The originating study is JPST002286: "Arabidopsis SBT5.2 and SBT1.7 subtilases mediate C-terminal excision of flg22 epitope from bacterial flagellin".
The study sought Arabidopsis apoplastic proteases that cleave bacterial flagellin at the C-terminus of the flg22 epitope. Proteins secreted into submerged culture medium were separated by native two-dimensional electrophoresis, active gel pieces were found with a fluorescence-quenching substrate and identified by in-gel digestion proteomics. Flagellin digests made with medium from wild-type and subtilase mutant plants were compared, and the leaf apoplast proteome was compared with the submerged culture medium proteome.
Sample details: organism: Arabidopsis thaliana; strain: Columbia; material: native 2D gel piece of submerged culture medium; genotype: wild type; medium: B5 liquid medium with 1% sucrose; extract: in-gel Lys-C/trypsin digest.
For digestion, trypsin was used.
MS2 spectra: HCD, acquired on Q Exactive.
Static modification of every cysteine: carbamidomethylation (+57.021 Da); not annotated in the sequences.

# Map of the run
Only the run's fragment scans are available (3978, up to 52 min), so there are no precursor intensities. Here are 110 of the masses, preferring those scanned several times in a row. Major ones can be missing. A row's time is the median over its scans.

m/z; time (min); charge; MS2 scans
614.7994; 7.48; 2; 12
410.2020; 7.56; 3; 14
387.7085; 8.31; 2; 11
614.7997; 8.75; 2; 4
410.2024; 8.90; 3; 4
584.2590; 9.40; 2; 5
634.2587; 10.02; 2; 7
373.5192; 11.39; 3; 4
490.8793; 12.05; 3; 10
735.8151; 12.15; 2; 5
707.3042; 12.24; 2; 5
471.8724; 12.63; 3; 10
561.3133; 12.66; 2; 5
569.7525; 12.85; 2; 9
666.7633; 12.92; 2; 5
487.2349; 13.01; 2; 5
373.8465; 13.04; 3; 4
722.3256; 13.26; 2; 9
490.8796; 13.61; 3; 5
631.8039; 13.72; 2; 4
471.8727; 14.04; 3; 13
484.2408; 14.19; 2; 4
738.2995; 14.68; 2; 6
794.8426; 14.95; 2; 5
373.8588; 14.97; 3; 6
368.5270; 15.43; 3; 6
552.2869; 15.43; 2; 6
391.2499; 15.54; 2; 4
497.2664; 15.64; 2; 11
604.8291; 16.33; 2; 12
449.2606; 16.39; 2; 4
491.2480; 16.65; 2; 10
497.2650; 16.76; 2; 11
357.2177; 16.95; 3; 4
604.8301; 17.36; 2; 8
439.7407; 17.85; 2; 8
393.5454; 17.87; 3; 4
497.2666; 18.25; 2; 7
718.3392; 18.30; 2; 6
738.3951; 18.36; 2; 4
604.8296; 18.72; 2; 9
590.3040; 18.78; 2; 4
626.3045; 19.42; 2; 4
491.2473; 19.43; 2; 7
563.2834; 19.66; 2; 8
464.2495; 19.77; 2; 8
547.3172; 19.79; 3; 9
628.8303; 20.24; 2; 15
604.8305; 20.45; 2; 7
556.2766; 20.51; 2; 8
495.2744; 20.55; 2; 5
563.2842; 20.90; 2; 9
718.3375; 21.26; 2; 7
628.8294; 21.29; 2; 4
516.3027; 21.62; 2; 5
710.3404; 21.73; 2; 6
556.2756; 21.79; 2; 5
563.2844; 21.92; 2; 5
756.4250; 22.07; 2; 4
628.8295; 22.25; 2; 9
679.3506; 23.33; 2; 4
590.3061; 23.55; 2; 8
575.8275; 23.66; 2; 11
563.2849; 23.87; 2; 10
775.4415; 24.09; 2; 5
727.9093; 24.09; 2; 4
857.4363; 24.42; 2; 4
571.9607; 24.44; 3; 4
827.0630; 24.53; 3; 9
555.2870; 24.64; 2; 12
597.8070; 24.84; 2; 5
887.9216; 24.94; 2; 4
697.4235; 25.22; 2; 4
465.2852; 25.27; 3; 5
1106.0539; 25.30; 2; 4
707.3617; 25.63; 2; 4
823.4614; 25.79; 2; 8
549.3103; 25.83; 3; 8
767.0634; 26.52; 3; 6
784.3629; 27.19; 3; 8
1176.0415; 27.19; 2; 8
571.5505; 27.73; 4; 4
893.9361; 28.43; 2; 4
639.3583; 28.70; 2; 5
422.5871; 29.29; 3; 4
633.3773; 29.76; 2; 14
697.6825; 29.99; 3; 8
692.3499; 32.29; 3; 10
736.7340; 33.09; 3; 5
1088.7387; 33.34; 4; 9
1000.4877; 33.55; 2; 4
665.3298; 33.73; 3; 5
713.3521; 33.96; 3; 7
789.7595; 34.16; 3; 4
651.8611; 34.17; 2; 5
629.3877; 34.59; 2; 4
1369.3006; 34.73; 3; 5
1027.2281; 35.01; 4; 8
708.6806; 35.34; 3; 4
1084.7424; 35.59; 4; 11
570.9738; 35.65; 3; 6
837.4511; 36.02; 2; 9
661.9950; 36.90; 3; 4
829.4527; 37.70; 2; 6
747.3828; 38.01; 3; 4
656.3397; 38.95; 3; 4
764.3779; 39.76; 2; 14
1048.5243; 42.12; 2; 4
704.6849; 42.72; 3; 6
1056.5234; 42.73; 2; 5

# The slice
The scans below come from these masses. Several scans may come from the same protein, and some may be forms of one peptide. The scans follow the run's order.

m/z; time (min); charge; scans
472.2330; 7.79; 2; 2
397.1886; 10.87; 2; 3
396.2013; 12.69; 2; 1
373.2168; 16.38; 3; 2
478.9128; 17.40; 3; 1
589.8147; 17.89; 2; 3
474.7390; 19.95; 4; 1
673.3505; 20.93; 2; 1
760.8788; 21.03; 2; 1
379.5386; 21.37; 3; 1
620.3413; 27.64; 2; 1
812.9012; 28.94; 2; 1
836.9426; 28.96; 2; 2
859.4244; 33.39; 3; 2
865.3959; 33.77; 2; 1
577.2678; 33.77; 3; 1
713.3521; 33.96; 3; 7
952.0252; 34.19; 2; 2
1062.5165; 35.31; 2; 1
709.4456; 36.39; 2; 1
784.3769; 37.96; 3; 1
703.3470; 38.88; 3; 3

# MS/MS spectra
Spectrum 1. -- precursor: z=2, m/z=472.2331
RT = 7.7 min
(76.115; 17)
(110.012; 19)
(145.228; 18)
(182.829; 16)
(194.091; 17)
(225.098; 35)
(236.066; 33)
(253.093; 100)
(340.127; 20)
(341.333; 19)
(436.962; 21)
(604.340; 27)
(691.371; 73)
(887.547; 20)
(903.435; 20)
Peaks accounted for:
y6 604.34
y7 691.37
b2 253.09
b3 340.13
a2 225.10
Call: DHSSLGTAR (prob. 90%)

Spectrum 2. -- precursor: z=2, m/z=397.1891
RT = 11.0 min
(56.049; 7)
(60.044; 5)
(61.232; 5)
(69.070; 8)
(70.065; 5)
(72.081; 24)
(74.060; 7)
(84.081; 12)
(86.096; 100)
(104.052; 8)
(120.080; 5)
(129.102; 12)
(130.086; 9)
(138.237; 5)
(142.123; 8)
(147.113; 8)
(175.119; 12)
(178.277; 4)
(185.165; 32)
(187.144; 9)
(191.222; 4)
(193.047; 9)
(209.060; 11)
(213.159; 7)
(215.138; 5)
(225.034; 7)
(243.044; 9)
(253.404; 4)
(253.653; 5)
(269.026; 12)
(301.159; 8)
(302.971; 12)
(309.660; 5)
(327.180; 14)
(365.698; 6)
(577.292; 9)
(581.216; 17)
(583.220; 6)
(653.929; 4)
Peaks accounted for: -
Call: no reliable match

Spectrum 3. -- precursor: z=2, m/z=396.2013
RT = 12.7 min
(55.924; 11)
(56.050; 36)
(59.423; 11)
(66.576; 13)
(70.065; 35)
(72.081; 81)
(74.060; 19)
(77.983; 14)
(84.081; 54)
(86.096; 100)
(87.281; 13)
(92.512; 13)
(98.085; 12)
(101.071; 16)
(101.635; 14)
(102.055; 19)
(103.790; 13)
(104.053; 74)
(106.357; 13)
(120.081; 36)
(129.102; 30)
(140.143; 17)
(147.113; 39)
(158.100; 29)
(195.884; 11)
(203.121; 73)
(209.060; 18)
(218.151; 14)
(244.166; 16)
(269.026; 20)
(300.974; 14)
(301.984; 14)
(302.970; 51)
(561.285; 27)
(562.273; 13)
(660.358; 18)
Peaks accounted for: -
Call: none found

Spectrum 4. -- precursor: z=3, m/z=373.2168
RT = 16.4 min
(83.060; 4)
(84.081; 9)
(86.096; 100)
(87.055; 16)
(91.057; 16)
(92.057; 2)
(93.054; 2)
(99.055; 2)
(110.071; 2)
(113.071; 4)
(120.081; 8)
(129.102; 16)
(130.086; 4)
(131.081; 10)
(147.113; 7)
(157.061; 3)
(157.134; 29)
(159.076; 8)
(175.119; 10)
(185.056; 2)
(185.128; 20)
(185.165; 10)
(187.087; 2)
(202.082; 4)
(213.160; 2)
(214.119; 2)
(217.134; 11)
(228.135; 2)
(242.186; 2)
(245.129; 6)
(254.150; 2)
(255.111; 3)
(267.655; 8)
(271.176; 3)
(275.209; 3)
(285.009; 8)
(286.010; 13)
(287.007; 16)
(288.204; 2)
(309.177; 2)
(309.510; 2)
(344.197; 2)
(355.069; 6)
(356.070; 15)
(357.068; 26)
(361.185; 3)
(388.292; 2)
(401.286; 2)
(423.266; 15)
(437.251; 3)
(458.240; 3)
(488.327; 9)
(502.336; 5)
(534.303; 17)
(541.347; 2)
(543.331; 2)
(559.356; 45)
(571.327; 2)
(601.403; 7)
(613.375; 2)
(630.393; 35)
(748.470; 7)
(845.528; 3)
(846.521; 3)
Peaks accounted for:
y1 147.11
y2 275.21
y3 388.29
y4 502.34
y5 601.40
y6 748.47
y7 845.53
y7++ 423.27
b2 159.08
y1-H2O 129.10
y1-NH3 130.09
b3-H2O 255.11
a2 131.08
internal PFV 344.20
internal FVN 361.19
internal NPFV 458.24
internal PFVNL 571.33
immonium K-NH3 84.08
immonium L/I 86.10
immonium N 87.06
immonium F 120.08
Call: ASNPFVNLKK (prob. 99%)

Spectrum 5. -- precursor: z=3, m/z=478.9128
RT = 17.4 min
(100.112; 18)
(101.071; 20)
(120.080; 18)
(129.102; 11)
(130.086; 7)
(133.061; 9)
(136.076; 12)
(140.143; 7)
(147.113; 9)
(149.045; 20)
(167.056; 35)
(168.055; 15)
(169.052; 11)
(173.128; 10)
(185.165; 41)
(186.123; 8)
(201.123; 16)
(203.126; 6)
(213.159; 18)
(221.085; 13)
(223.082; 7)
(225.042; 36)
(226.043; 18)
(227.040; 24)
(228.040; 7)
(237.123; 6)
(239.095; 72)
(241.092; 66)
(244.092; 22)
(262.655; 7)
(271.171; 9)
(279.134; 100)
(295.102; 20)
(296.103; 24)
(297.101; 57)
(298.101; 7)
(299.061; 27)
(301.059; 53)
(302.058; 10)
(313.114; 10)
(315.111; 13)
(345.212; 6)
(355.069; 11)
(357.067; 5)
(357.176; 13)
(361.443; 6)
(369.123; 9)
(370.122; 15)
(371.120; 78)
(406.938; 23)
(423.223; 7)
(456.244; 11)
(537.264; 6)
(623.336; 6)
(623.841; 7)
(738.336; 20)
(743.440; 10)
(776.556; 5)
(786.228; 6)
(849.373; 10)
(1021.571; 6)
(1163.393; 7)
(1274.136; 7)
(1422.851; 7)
Peaks accounted for:
y1 147.11
y3 423.22
y4 537.26
y6 738.34
b2 213.16
b4 456.24
y1-H2O 129.10
y1-NH3 130.09
y7-NH3 849.37
a2 185.17
immonium Q 101.07
immonium F 120.08
Call: VIDQIQSNNFEK (prob. 90%)

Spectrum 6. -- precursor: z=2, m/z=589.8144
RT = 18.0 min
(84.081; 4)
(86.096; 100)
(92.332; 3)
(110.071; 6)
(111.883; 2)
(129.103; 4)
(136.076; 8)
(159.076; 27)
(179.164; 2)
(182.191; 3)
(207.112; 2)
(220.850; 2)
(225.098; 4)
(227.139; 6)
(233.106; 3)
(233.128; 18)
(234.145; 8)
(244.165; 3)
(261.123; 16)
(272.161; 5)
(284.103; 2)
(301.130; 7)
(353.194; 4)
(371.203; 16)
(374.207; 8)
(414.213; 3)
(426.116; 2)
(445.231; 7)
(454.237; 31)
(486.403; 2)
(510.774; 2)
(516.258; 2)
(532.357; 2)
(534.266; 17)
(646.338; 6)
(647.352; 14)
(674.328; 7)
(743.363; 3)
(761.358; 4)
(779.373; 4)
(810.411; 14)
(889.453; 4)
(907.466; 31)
Peaks accounted for:
y2 234.15
y3 371.20
y4 534.27
y5 647.35
y6 810.41
y7 907.47
y7++ 454.24
y8++ 510.77
b2 159.08
b3 272.16
y1-H2O 129.10
y3-H2O 353.19
y4-H2O 516.26
y7-H2O 889.45
y7-H2O++ 445.23
a3 244.17
internal HS 225.10
internal PY-CO 233.13
internal PY 261.12
internal YH 301.13
internal LPY 374.21
internal IYH 414.21
internal PYIYH 674.33
internal PYIYHS 761.36
immonium K-NH3 84.08
immonium L/I 86.10
immonium H 110.07
immonium Y 136.08
Call: TGLPYIYHSK (prob. 99%)

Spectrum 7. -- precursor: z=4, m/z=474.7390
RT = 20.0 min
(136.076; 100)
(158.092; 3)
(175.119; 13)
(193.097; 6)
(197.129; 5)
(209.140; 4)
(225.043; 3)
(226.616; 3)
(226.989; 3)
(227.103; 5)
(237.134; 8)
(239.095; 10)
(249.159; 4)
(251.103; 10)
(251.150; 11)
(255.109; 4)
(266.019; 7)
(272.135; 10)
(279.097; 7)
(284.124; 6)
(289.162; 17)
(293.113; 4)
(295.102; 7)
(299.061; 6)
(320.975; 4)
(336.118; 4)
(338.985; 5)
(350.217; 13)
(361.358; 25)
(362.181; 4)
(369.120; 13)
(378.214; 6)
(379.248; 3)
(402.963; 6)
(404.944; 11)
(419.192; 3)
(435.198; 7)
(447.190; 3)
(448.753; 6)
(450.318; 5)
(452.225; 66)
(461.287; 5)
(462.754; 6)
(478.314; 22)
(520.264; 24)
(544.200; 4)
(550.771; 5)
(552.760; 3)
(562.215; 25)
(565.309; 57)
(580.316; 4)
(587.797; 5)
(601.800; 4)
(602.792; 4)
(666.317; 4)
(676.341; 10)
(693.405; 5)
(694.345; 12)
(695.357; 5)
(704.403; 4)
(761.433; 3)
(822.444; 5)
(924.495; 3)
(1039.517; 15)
Peaks accounted for:
y1 175.12
y2 289.16
y3 452.23
y3++ 226.62
y4 565.31
y5 694.35
b3 379.25
b4 478.31
b6 704.40
b7 761.43
b8 924.50
b8++ 462.75
b9 1039.52
b9++ 520.26
b10++ 601.80
b11++ 666.32
y1-NH3 158.09
y2-NH3 272.14
y3-NH3 435.20
y5-H2O 676.34
b4-NH3 461.29
a4 450.32
internal VP 197.13
internal HV-CO 209.14
internal PE 227.10
internal HV 237.13
internal YD-CO 251.10
internal IH 251.15
internal YD 279.10
internal PEG 284.12
internal YE 293.11
internal GYD 336.12
internal IHV 350.22
internal PEGY 447.19
internal PEGYD 562.22
immonium Y 136.08
Call: KIHVPEGYDYELYNR (prob. 99%)

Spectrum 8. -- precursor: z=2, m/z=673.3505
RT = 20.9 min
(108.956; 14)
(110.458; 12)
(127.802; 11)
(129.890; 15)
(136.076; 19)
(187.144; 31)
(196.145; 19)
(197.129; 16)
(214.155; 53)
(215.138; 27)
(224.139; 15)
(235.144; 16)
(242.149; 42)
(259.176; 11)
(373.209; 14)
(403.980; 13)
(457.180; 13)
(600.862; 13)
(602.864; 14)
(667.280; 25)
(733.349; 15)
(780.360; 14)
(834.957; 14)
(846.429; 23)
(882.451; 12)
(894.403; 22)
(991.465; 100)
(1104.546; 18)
Peaks accounted for:
y6 667.28
y7 780.36
y8 894.40
y9 991.47
y10 1104.55
b2 242.15
b2-H2O 224.14
a2 214.16
Call: QILPNLCASSSR (prob. 90%)

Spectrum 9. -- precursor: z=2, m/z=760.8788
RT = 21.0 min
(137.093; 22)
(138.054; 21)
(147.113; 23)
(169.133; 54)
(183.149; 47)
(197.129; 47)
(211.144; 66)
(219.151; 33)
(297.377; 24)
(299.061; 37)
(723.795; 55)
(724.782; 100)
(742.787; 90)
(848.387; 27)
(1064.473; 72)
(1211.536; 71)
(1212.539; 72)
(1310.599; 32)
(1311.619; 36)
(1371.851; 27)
Peaks accounted for:
y1 147.11
y7 848.39
y9 1064.47
y10 1211.54
y11 1310.60
b2 211.14
a2 183.15
y10 13C 1212.54
Call: LPVFSEEESEQVK (prob. 90%)

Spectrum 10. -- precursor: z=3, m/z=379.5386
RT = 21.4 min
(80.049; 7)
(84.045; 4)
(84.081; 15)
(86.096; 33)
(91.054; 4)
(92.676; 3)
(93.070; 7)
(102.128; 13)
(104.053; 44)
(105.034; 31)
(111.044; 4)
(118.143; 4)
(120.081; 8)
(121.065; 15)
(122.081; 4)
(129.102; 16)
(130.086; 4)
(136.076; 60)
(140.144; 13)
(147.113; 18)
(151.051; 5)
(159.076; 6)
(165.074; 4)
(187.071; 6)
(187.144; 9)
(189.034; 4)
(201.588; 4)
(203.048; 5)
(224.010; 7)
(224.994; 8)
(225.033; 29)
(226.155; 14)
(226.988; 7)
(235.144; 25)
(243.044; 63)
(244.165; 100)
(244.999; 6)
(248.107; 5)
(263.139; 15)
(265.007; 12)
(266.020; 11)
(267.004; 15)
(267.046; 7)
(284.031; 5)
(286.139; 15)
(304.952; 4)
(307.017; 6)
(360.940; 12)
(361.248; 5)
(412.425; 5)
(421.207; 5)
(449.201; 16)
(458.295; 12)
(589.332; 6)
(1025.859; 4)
Peaks accounted for:
y1 147.11
y2 244.17
y4 458.30
y5 589.33
b2 263.14
b4 449.20
y1-H2O 129.10
y1-NH3 130.09
y2-H2O 226.16
a2 235.14
a4 421.21
internal DA-CO 159.08
internal DA 187.07
internal VDA 286.14
immonium K-NH3 84.08
immonium L/I 86.10
immonium M 104.05
immonium Y 136.08
Call: YVDAVMTIPK (prob. 99%)

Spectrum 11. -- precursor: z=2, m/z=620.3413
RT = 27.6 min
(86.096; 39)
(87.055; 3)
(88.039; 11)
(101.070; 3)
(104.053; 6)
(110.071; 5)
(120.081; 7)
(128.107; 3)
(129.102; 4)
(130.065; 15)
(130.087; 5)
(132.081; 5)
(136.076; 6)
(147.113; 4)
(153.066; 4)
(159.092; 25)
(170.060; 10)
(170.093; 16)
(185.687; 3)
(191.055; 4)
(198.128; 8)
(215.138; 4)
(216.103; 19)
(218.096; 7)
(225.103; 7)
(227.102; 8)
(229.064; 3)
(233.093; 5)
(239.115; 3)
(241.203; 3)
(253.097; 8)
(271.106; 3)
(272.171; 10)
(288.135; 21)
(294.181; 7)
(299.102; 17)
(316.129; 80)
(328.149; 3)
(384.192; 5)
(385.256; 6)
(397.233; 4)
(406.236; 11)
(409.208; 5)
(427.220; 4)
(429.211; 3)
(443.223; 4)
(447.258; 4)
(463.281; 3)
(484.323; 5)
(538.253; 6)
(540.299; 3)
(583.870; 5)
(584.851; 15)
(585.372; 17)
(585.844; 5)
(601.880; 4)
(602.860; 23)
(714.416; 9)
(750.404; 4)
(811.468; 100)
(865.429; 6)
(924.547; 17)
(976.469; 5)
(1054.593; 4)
Peaks accounted for:
y2 272.17
y3 385.26
y4 484.32
y5 585.37
y6 714.42
y7 811.47
y7++ 406.24
y8 924.55
b2 316.13
b3 429.21
y7-H2O++ 397.23
a2 288.14
internal PE 227.10
internal PET 328.15
internal PETV 427.22
internal PETVI 540.30
immonium L/I 86.10
immonium W 159.09
Call: WEIPETVIPR (prob. 99%)

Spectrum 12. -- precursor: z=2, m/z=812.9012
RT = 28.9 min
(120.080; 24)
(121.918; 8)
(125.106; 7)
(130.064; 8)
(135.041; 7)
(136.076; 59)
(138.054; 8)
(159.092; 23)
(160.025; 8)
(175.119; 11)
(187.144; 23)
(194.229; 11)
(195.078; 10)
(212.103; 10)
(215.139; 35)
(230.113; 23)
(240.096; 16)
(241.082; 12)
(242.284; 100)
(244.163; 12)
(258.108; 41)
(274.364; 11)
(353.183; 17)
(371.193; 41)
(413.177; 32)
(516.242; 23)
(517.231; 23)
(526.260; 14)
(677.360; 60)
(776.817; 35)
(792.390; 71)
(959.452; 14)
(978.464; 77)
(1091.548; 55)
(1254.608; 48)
Peaks accounted for:
y1 175.12
y7 677.36
y8 792.39
y9 978.46
y10 1091.55
y11 1254.61
b2 258.11
b3 371.19
b2-H2O 240.10
b2-NH3 241.08
b3-H2O 353.18
b4-H2O 516.24
b4-NH3 517.23
a2 230.11
immonium Y 136.08
immonium W 159.09
Call: QELYLWDSVASSAR (prob. 99%)

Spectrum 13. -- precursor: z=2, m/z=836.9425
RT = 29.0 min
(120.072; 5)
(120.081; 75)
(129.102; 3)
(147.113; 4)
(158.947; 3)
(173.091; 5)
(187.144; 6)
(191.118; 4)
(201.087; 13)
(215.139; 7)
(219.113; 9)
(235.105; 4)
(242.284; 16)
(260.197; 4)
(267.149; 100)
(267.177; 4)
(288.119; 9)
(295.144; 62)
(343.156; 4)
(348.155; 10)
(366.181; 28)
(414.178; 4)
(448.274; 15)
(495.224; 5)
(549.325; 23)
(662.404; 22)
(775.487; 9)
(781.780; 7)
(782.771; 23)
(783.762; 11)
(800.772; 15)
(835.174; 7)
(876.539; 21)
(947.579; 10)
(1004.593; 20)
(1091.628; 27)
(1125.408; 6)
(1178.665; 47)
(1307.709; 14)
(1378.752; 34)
Peaks accounted for:
y1 147.11
y2 260.20
y4 448.27
y5 549.33
y6 662.40
y7 775.49
y8 876.54
y9 947.58
y10 1004.59
y11 1091.63
y12 1178.67
y13 1307.71
y14 1378.75
b2 295.14
b3 366.18
b4 495.22
y1-H2O 129.10
a2 267.15
internal AT 173.09
internal TL-CO 187.14
internal FA-CO 191.12
internal AE 201.09
internal TL 215.14
internal FA 219.11
internal AES 288.12
internal FAE 348.16
immonium F 120.08
Call: FFAESSGATLLTSTLK (prob. 99%)

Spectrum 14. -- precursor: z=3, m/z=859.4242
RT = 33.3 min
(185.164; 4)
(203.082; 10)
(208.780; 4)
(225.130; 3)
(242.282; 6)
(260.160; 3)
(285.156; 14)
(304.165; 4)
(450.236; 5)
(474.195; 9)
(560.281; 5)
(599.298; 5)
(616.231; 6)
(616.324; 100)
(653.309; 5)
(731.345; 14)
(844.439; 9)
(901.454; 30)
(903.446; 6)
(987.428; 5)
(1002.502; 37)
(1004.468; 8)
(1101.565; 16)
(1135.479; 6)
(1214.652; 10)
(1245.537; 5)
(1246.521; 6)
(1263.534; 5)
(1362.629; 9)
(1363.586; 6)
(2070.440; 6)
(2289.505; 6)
Peaks accounted for:
y5 616.32
y6 731.35
y7 844.44
y8 901.45
y9 1002.50
y10 1101.57
y11 1214.65
b3 285.16
b6 560.28
b11 1135.48
b12 1263.53
b13 1362.63
y5-NH3 599.30
b10-NH3 987.43
b12-H2O 1245.54
b12-NH3 1246.52
Call: AVNFGANSENMQVLVTGLDPNVMR (prob. 90%)

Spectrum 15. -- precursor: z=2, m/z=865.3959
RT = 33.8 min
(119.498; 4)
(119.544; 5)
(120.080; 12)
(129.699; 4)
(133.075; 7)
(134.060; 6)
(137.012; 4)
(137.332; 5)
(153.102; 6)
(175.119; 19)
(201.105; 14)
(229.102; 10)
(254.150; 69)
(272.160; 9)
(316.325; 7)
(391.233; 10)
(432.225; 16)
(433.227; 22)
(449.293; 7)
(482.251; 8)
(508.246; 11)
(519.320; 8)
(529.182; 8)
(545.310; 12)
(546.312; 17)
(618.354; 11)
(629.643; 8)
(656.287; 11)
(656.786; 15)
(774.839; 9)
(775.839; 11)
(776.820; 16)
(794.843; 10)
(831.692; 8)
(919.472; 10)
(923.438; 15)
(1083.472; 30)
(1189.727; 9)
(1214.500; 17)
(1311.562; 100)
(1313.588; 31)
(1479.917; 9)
Peaks accounted for:
y1 175.12
y4 508.25
y8 923.44
y9 1083.47
y10 1214.50
y11 1311.56
y11++ 656.29
b3 272.16
b3-H2O 254.15
internal PM-CO 201.11
internal PM 229.10
immonium F 120.08
y11++ 13C 656.79
Call: GTLFPMCGMNLAFDR (prob. 99%)

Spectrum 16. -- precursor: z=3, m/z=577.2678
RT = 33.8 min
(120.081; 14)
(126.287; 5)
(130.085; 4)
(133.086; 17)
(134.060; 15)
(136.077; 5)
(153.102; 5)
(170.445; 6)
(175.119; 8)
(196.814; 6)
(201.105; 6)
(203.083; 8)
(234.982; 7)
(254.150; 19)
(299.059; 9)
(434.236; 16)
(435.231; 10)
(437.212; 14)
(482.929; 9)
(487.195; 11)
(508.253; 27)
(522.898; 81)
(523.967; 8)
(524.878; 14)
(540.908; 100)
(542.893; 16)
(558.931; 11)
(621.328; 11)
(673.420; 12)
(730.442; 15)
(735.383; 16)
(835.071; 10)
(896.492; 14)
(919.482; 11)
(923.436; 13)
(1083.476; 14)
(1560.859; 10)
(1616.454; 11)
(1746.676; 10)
The same neutral mass as scan 15, in a different charge state and at about the same time. Recurring here: scan 15's y1, y4, y8 and y9.
Peaks accounted for:
y1 175.12
y3 437.21
y4 508.25
y5 621.33
y6 735.38
y8 923.44
y9 1083.48
b3-H2O 254.15
immonium F 120.08
Call: GTLFPMCGMNLAFDR (prob. 99%)

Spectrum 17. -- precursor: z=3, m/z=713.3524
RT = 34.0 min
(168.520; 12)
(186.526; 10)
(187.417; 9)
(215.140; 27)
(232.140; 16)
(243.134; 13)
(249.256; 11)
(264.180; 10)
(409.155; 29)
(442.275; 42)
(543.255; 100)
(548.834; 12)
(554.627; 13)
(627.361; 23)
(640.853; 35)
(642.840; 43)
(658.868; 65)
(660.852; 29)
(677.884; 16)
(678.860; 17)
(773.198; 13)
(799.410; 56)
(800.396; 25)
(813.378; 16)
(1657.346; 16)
Peaks accounted for:
y2 232.14
y4 442.28
y6 627.36
y8 799.41
b2 243.13
a2 215.14
Call: ELIGPAMYFGLM(ox)GDGQPIGR (prob. 65%); or ELIGPAM(ox)YFGLMGDGQPIGR (prob. 25%)
The peaks do not settle the modification site.

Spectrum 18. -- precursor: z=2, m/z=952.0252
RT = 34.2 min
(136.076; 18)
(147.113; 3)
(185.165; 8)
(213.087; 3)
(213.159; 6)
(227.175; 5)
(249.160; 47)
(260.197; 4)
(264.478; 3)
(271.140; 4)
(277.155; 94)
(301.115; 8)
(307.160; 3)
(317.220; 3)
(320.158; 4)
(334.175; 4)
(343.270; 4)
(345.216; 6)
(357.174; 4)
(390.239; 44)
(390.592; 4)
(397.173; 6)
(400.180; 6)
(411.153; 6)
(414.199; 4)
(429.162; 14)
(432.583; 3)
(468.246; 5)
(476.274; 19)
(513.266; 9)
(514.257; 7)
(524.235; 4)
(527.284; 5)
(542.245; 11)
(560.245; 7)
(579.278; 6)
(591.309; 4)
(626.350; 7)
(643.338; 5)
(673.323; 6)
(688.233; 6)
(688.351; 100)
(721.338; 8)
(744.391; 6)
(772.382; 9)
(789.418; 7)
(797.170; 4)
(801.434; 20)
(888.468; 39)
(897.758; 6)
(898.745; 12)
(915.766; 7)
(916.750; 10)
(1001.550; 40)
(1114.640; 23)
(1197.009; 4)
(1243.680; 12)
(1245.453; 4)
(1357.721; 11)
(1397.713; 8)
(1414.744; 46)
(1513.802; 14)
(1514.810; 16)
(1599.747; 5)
Peaks accounted for:
y1 147.11
y2 260.20
y4 476.27
y6 688.35
y7 801.43
y8 888.47
y9 1001.55
y10 1114.64
y11 1243.68
y12 1357.72
y13 1414.74
y14 1513.80
b2 277.16
b3 390.24
b7 789.42
b14 1514.81
y13-NH3 1397.71
b7-NH3 772.38
a2 249.16
internal LV-CO 185.17
internal PD 213.09
internal LV 213.16
internal LL 227.18
internal VGN 271.14
internal GNE 301.12
internal NEI 357.17
internal VGNE 400.18
internal GNEI 414.20
internal PDSE 429.16
internal PDSEL 542.25
immonium Y 136.08
Call: YLLVGNEILSLPDSELK (prob. 99%)

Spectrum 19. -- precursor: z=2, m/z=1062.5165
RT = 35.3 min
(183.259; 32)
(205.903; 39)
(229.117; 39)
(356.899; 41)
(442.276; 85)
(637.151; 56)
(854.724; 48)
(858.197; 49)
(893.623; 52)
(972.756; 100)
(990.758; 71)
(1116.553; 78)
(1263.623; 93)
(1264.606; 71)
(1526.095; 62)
Peaks accounted for:
y4 442.28
y11 1116.55
y12 1263.62
b2 229.12
Call: DLIGPAMYFGLM(ox)GDGQPIGR (prob. 60%)

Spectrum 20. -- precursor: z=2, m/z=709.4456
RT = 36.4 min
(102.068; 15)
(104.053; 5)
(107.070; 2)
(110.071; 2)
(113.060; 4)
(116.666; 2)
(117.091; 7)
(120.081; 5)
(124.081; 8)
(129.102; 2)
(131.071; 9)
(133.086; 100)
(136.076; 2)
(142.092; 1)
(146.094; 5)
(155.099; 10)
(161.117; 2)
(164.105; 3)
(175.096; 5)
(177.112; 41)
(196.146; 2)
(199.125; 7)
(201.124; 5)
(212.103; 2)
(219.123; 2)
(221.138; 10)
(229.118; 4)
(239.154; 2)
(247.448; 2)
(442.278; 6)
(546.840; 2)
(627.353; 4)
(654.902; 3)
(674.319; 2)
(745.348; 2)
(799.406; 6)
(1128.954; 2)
Peaks accounted for: -
Call: not identified

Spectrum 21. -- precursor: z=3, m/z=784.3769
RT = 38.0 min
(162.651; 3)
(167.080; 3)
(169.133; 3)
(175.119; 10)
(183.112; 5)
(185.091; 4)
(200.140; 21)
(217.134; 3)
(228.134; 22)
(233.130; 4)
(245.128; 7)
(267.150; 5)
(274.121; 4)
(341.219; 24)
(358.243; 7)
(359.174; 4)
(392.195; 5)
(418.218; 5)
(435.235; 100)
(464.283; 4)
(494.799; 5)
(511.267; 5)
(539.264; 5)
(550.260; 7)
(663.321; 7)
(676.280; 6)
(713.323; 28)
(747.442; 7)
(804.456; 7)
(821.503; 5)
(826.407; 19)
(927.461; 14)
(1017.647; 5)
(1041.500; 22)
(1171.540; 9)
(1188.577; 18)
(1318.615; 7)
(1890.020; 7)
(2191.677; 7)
Peaks accounted for:
y1 175.12
y3 435.24
y4 550.26
y5 713.32
y6 826.41
y7 927.46
y8 1041.50
y9 1188.58
b2 228.13
b3 341.22
y9-NH3 1171.54
y10-NH3 1318.62
a2 200.14
internal PS-H2O 167.08
internal PS 185.09
internal PF-CO 217.13
internal PF 245.13
internal LC 274.12
internal PFF 392.20
internal PFFF 539.26
Call: NLLCPSSPFFFNTLYDPYR (prob. 99%)

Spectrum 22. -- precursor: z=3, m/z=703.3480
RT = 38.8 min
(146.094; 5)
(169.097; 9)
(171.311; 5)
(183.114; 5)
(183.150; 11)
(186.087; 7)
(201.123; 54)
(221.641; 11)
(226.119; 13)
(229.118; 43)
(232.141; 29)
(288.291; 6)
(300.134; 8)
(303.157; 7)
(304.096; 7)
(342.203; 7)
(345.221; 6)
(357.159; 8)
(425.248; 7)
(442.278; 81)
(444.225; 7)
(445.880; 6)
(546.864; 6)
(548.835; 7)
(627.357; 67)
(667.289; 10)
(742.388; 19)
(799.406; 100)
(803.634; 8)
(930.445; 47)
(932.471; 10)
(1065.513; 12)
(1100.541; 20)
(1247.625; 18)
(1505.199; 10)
Peaks accounted for:
y2 232.14
y3 345.22
y4 442.28
y4++ 221.64
y6 627.36
y7 742.39
y8 799.41
y9 930.45
y11 1100.54
y12 1247.63
b2 229.12
b3 342.20
b10 1065.51
y4-NH3 425.25
a2 201.12
internal PA 169.10
internal GQ 186.09
internal QP 226.12
internal MGD 304.10
internal GPAM 357.16
internal PAMYFG 667.29
Call: DLIGPAMYFGLMGDGQPIGR (prob. 98%)

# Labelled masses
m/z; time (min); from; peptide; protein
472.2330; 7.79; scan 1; DHSSLGTAR; Maltase (A0A7G2FDZ4)
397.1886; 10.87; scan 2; not assigned; -
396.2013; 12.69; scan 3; not assigned; -
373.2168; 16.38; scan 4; ASNPFVNLKK; RGP2 (or a close relative)
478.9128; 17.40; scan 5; VIDQIQSNNFEK; MATH domain-containing protein (A0A654EPE4)
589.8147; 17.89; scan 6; TGLPYIYHSK; RGP2 (or a close relative)
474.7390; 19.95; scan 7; KIHVPEGYDYELYNR; RGP2
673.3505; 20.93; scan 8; QILPNLCASSSR; At1g28660
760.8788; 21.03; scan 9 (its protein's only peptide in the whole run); LPVFSEEESEQVK; BGLU5 (or a close relative) (rests on one peptide)
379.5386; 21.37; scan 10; YVDAVMTIPK; RGP2 (or a close relative)
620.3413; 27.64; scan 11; WEIPETVIPR; Maltase (A0A7G2FDZ4)
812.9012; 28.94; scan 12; QELYLWDSVASSAR; Maltase (A0A7G2FDZ4)
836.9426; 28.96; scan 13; FFAESSGATLLTSTLK; ASD1
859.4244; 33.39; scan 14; AVNFGANSENMQVLVTGLDPNVMR; ASD1
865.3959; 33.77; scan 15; GTLFPMCGMNLAFDR; RGP2 (or a close relative)
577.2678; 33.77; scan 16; GTLFPMCGMNLAFDR; RGP2 (or a close relative)
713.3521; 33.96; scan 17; ELIGPAMYFGLM(ox)GDGQPIGR (site uncertain); RGP1 (or a close relative)
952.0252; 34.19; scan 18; YLLVGNEILSLPDSELK; glucan endo-1,3-beta-D-glucosidase (A0A654F4Y2)
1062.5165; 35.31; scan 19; DLIGPAMYFGLM(ox)GDGQPIGR (uncertain); RGP2, if the peptide is right
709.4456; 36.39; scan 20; not assigned; -
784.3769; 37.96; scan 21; NLLCPSSPFFFNTLYDPYR; RGP2
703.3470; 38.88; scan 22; DLIGPAMYFGLMGDGQPIGR; RGP2

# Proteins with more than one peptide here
- Scans 1, 11 and 12: 3 peptides of Maltase (AT9943_LOCUS18913, A0A7G2FDZ4, Arabidopsis thaliana). These scans cover residues 519-528 and 1037-1059 of its 1324 residues.
- Scans 4, 6, 7, 10, 15, 16, 21 and 22: 7 peptides of UDP-arabinopyranose mutase 2 (RGP2, Q9LFW1, Arabidopsis thaliana). These scans cover residues 58-72, 133-151, 199-243 and 266-285 of its 360 residues. 4 of the peptides could also come from a close relative. Scan 19 may belong here too.
- Scans 13 and 14: 2 peptides of Alpha-L-arabinofuranosidase 1 (ASD1, Q9SG80, Arabidopsis thaliana). These scans cover residues 538-553 and 578-601 of its 678 residues.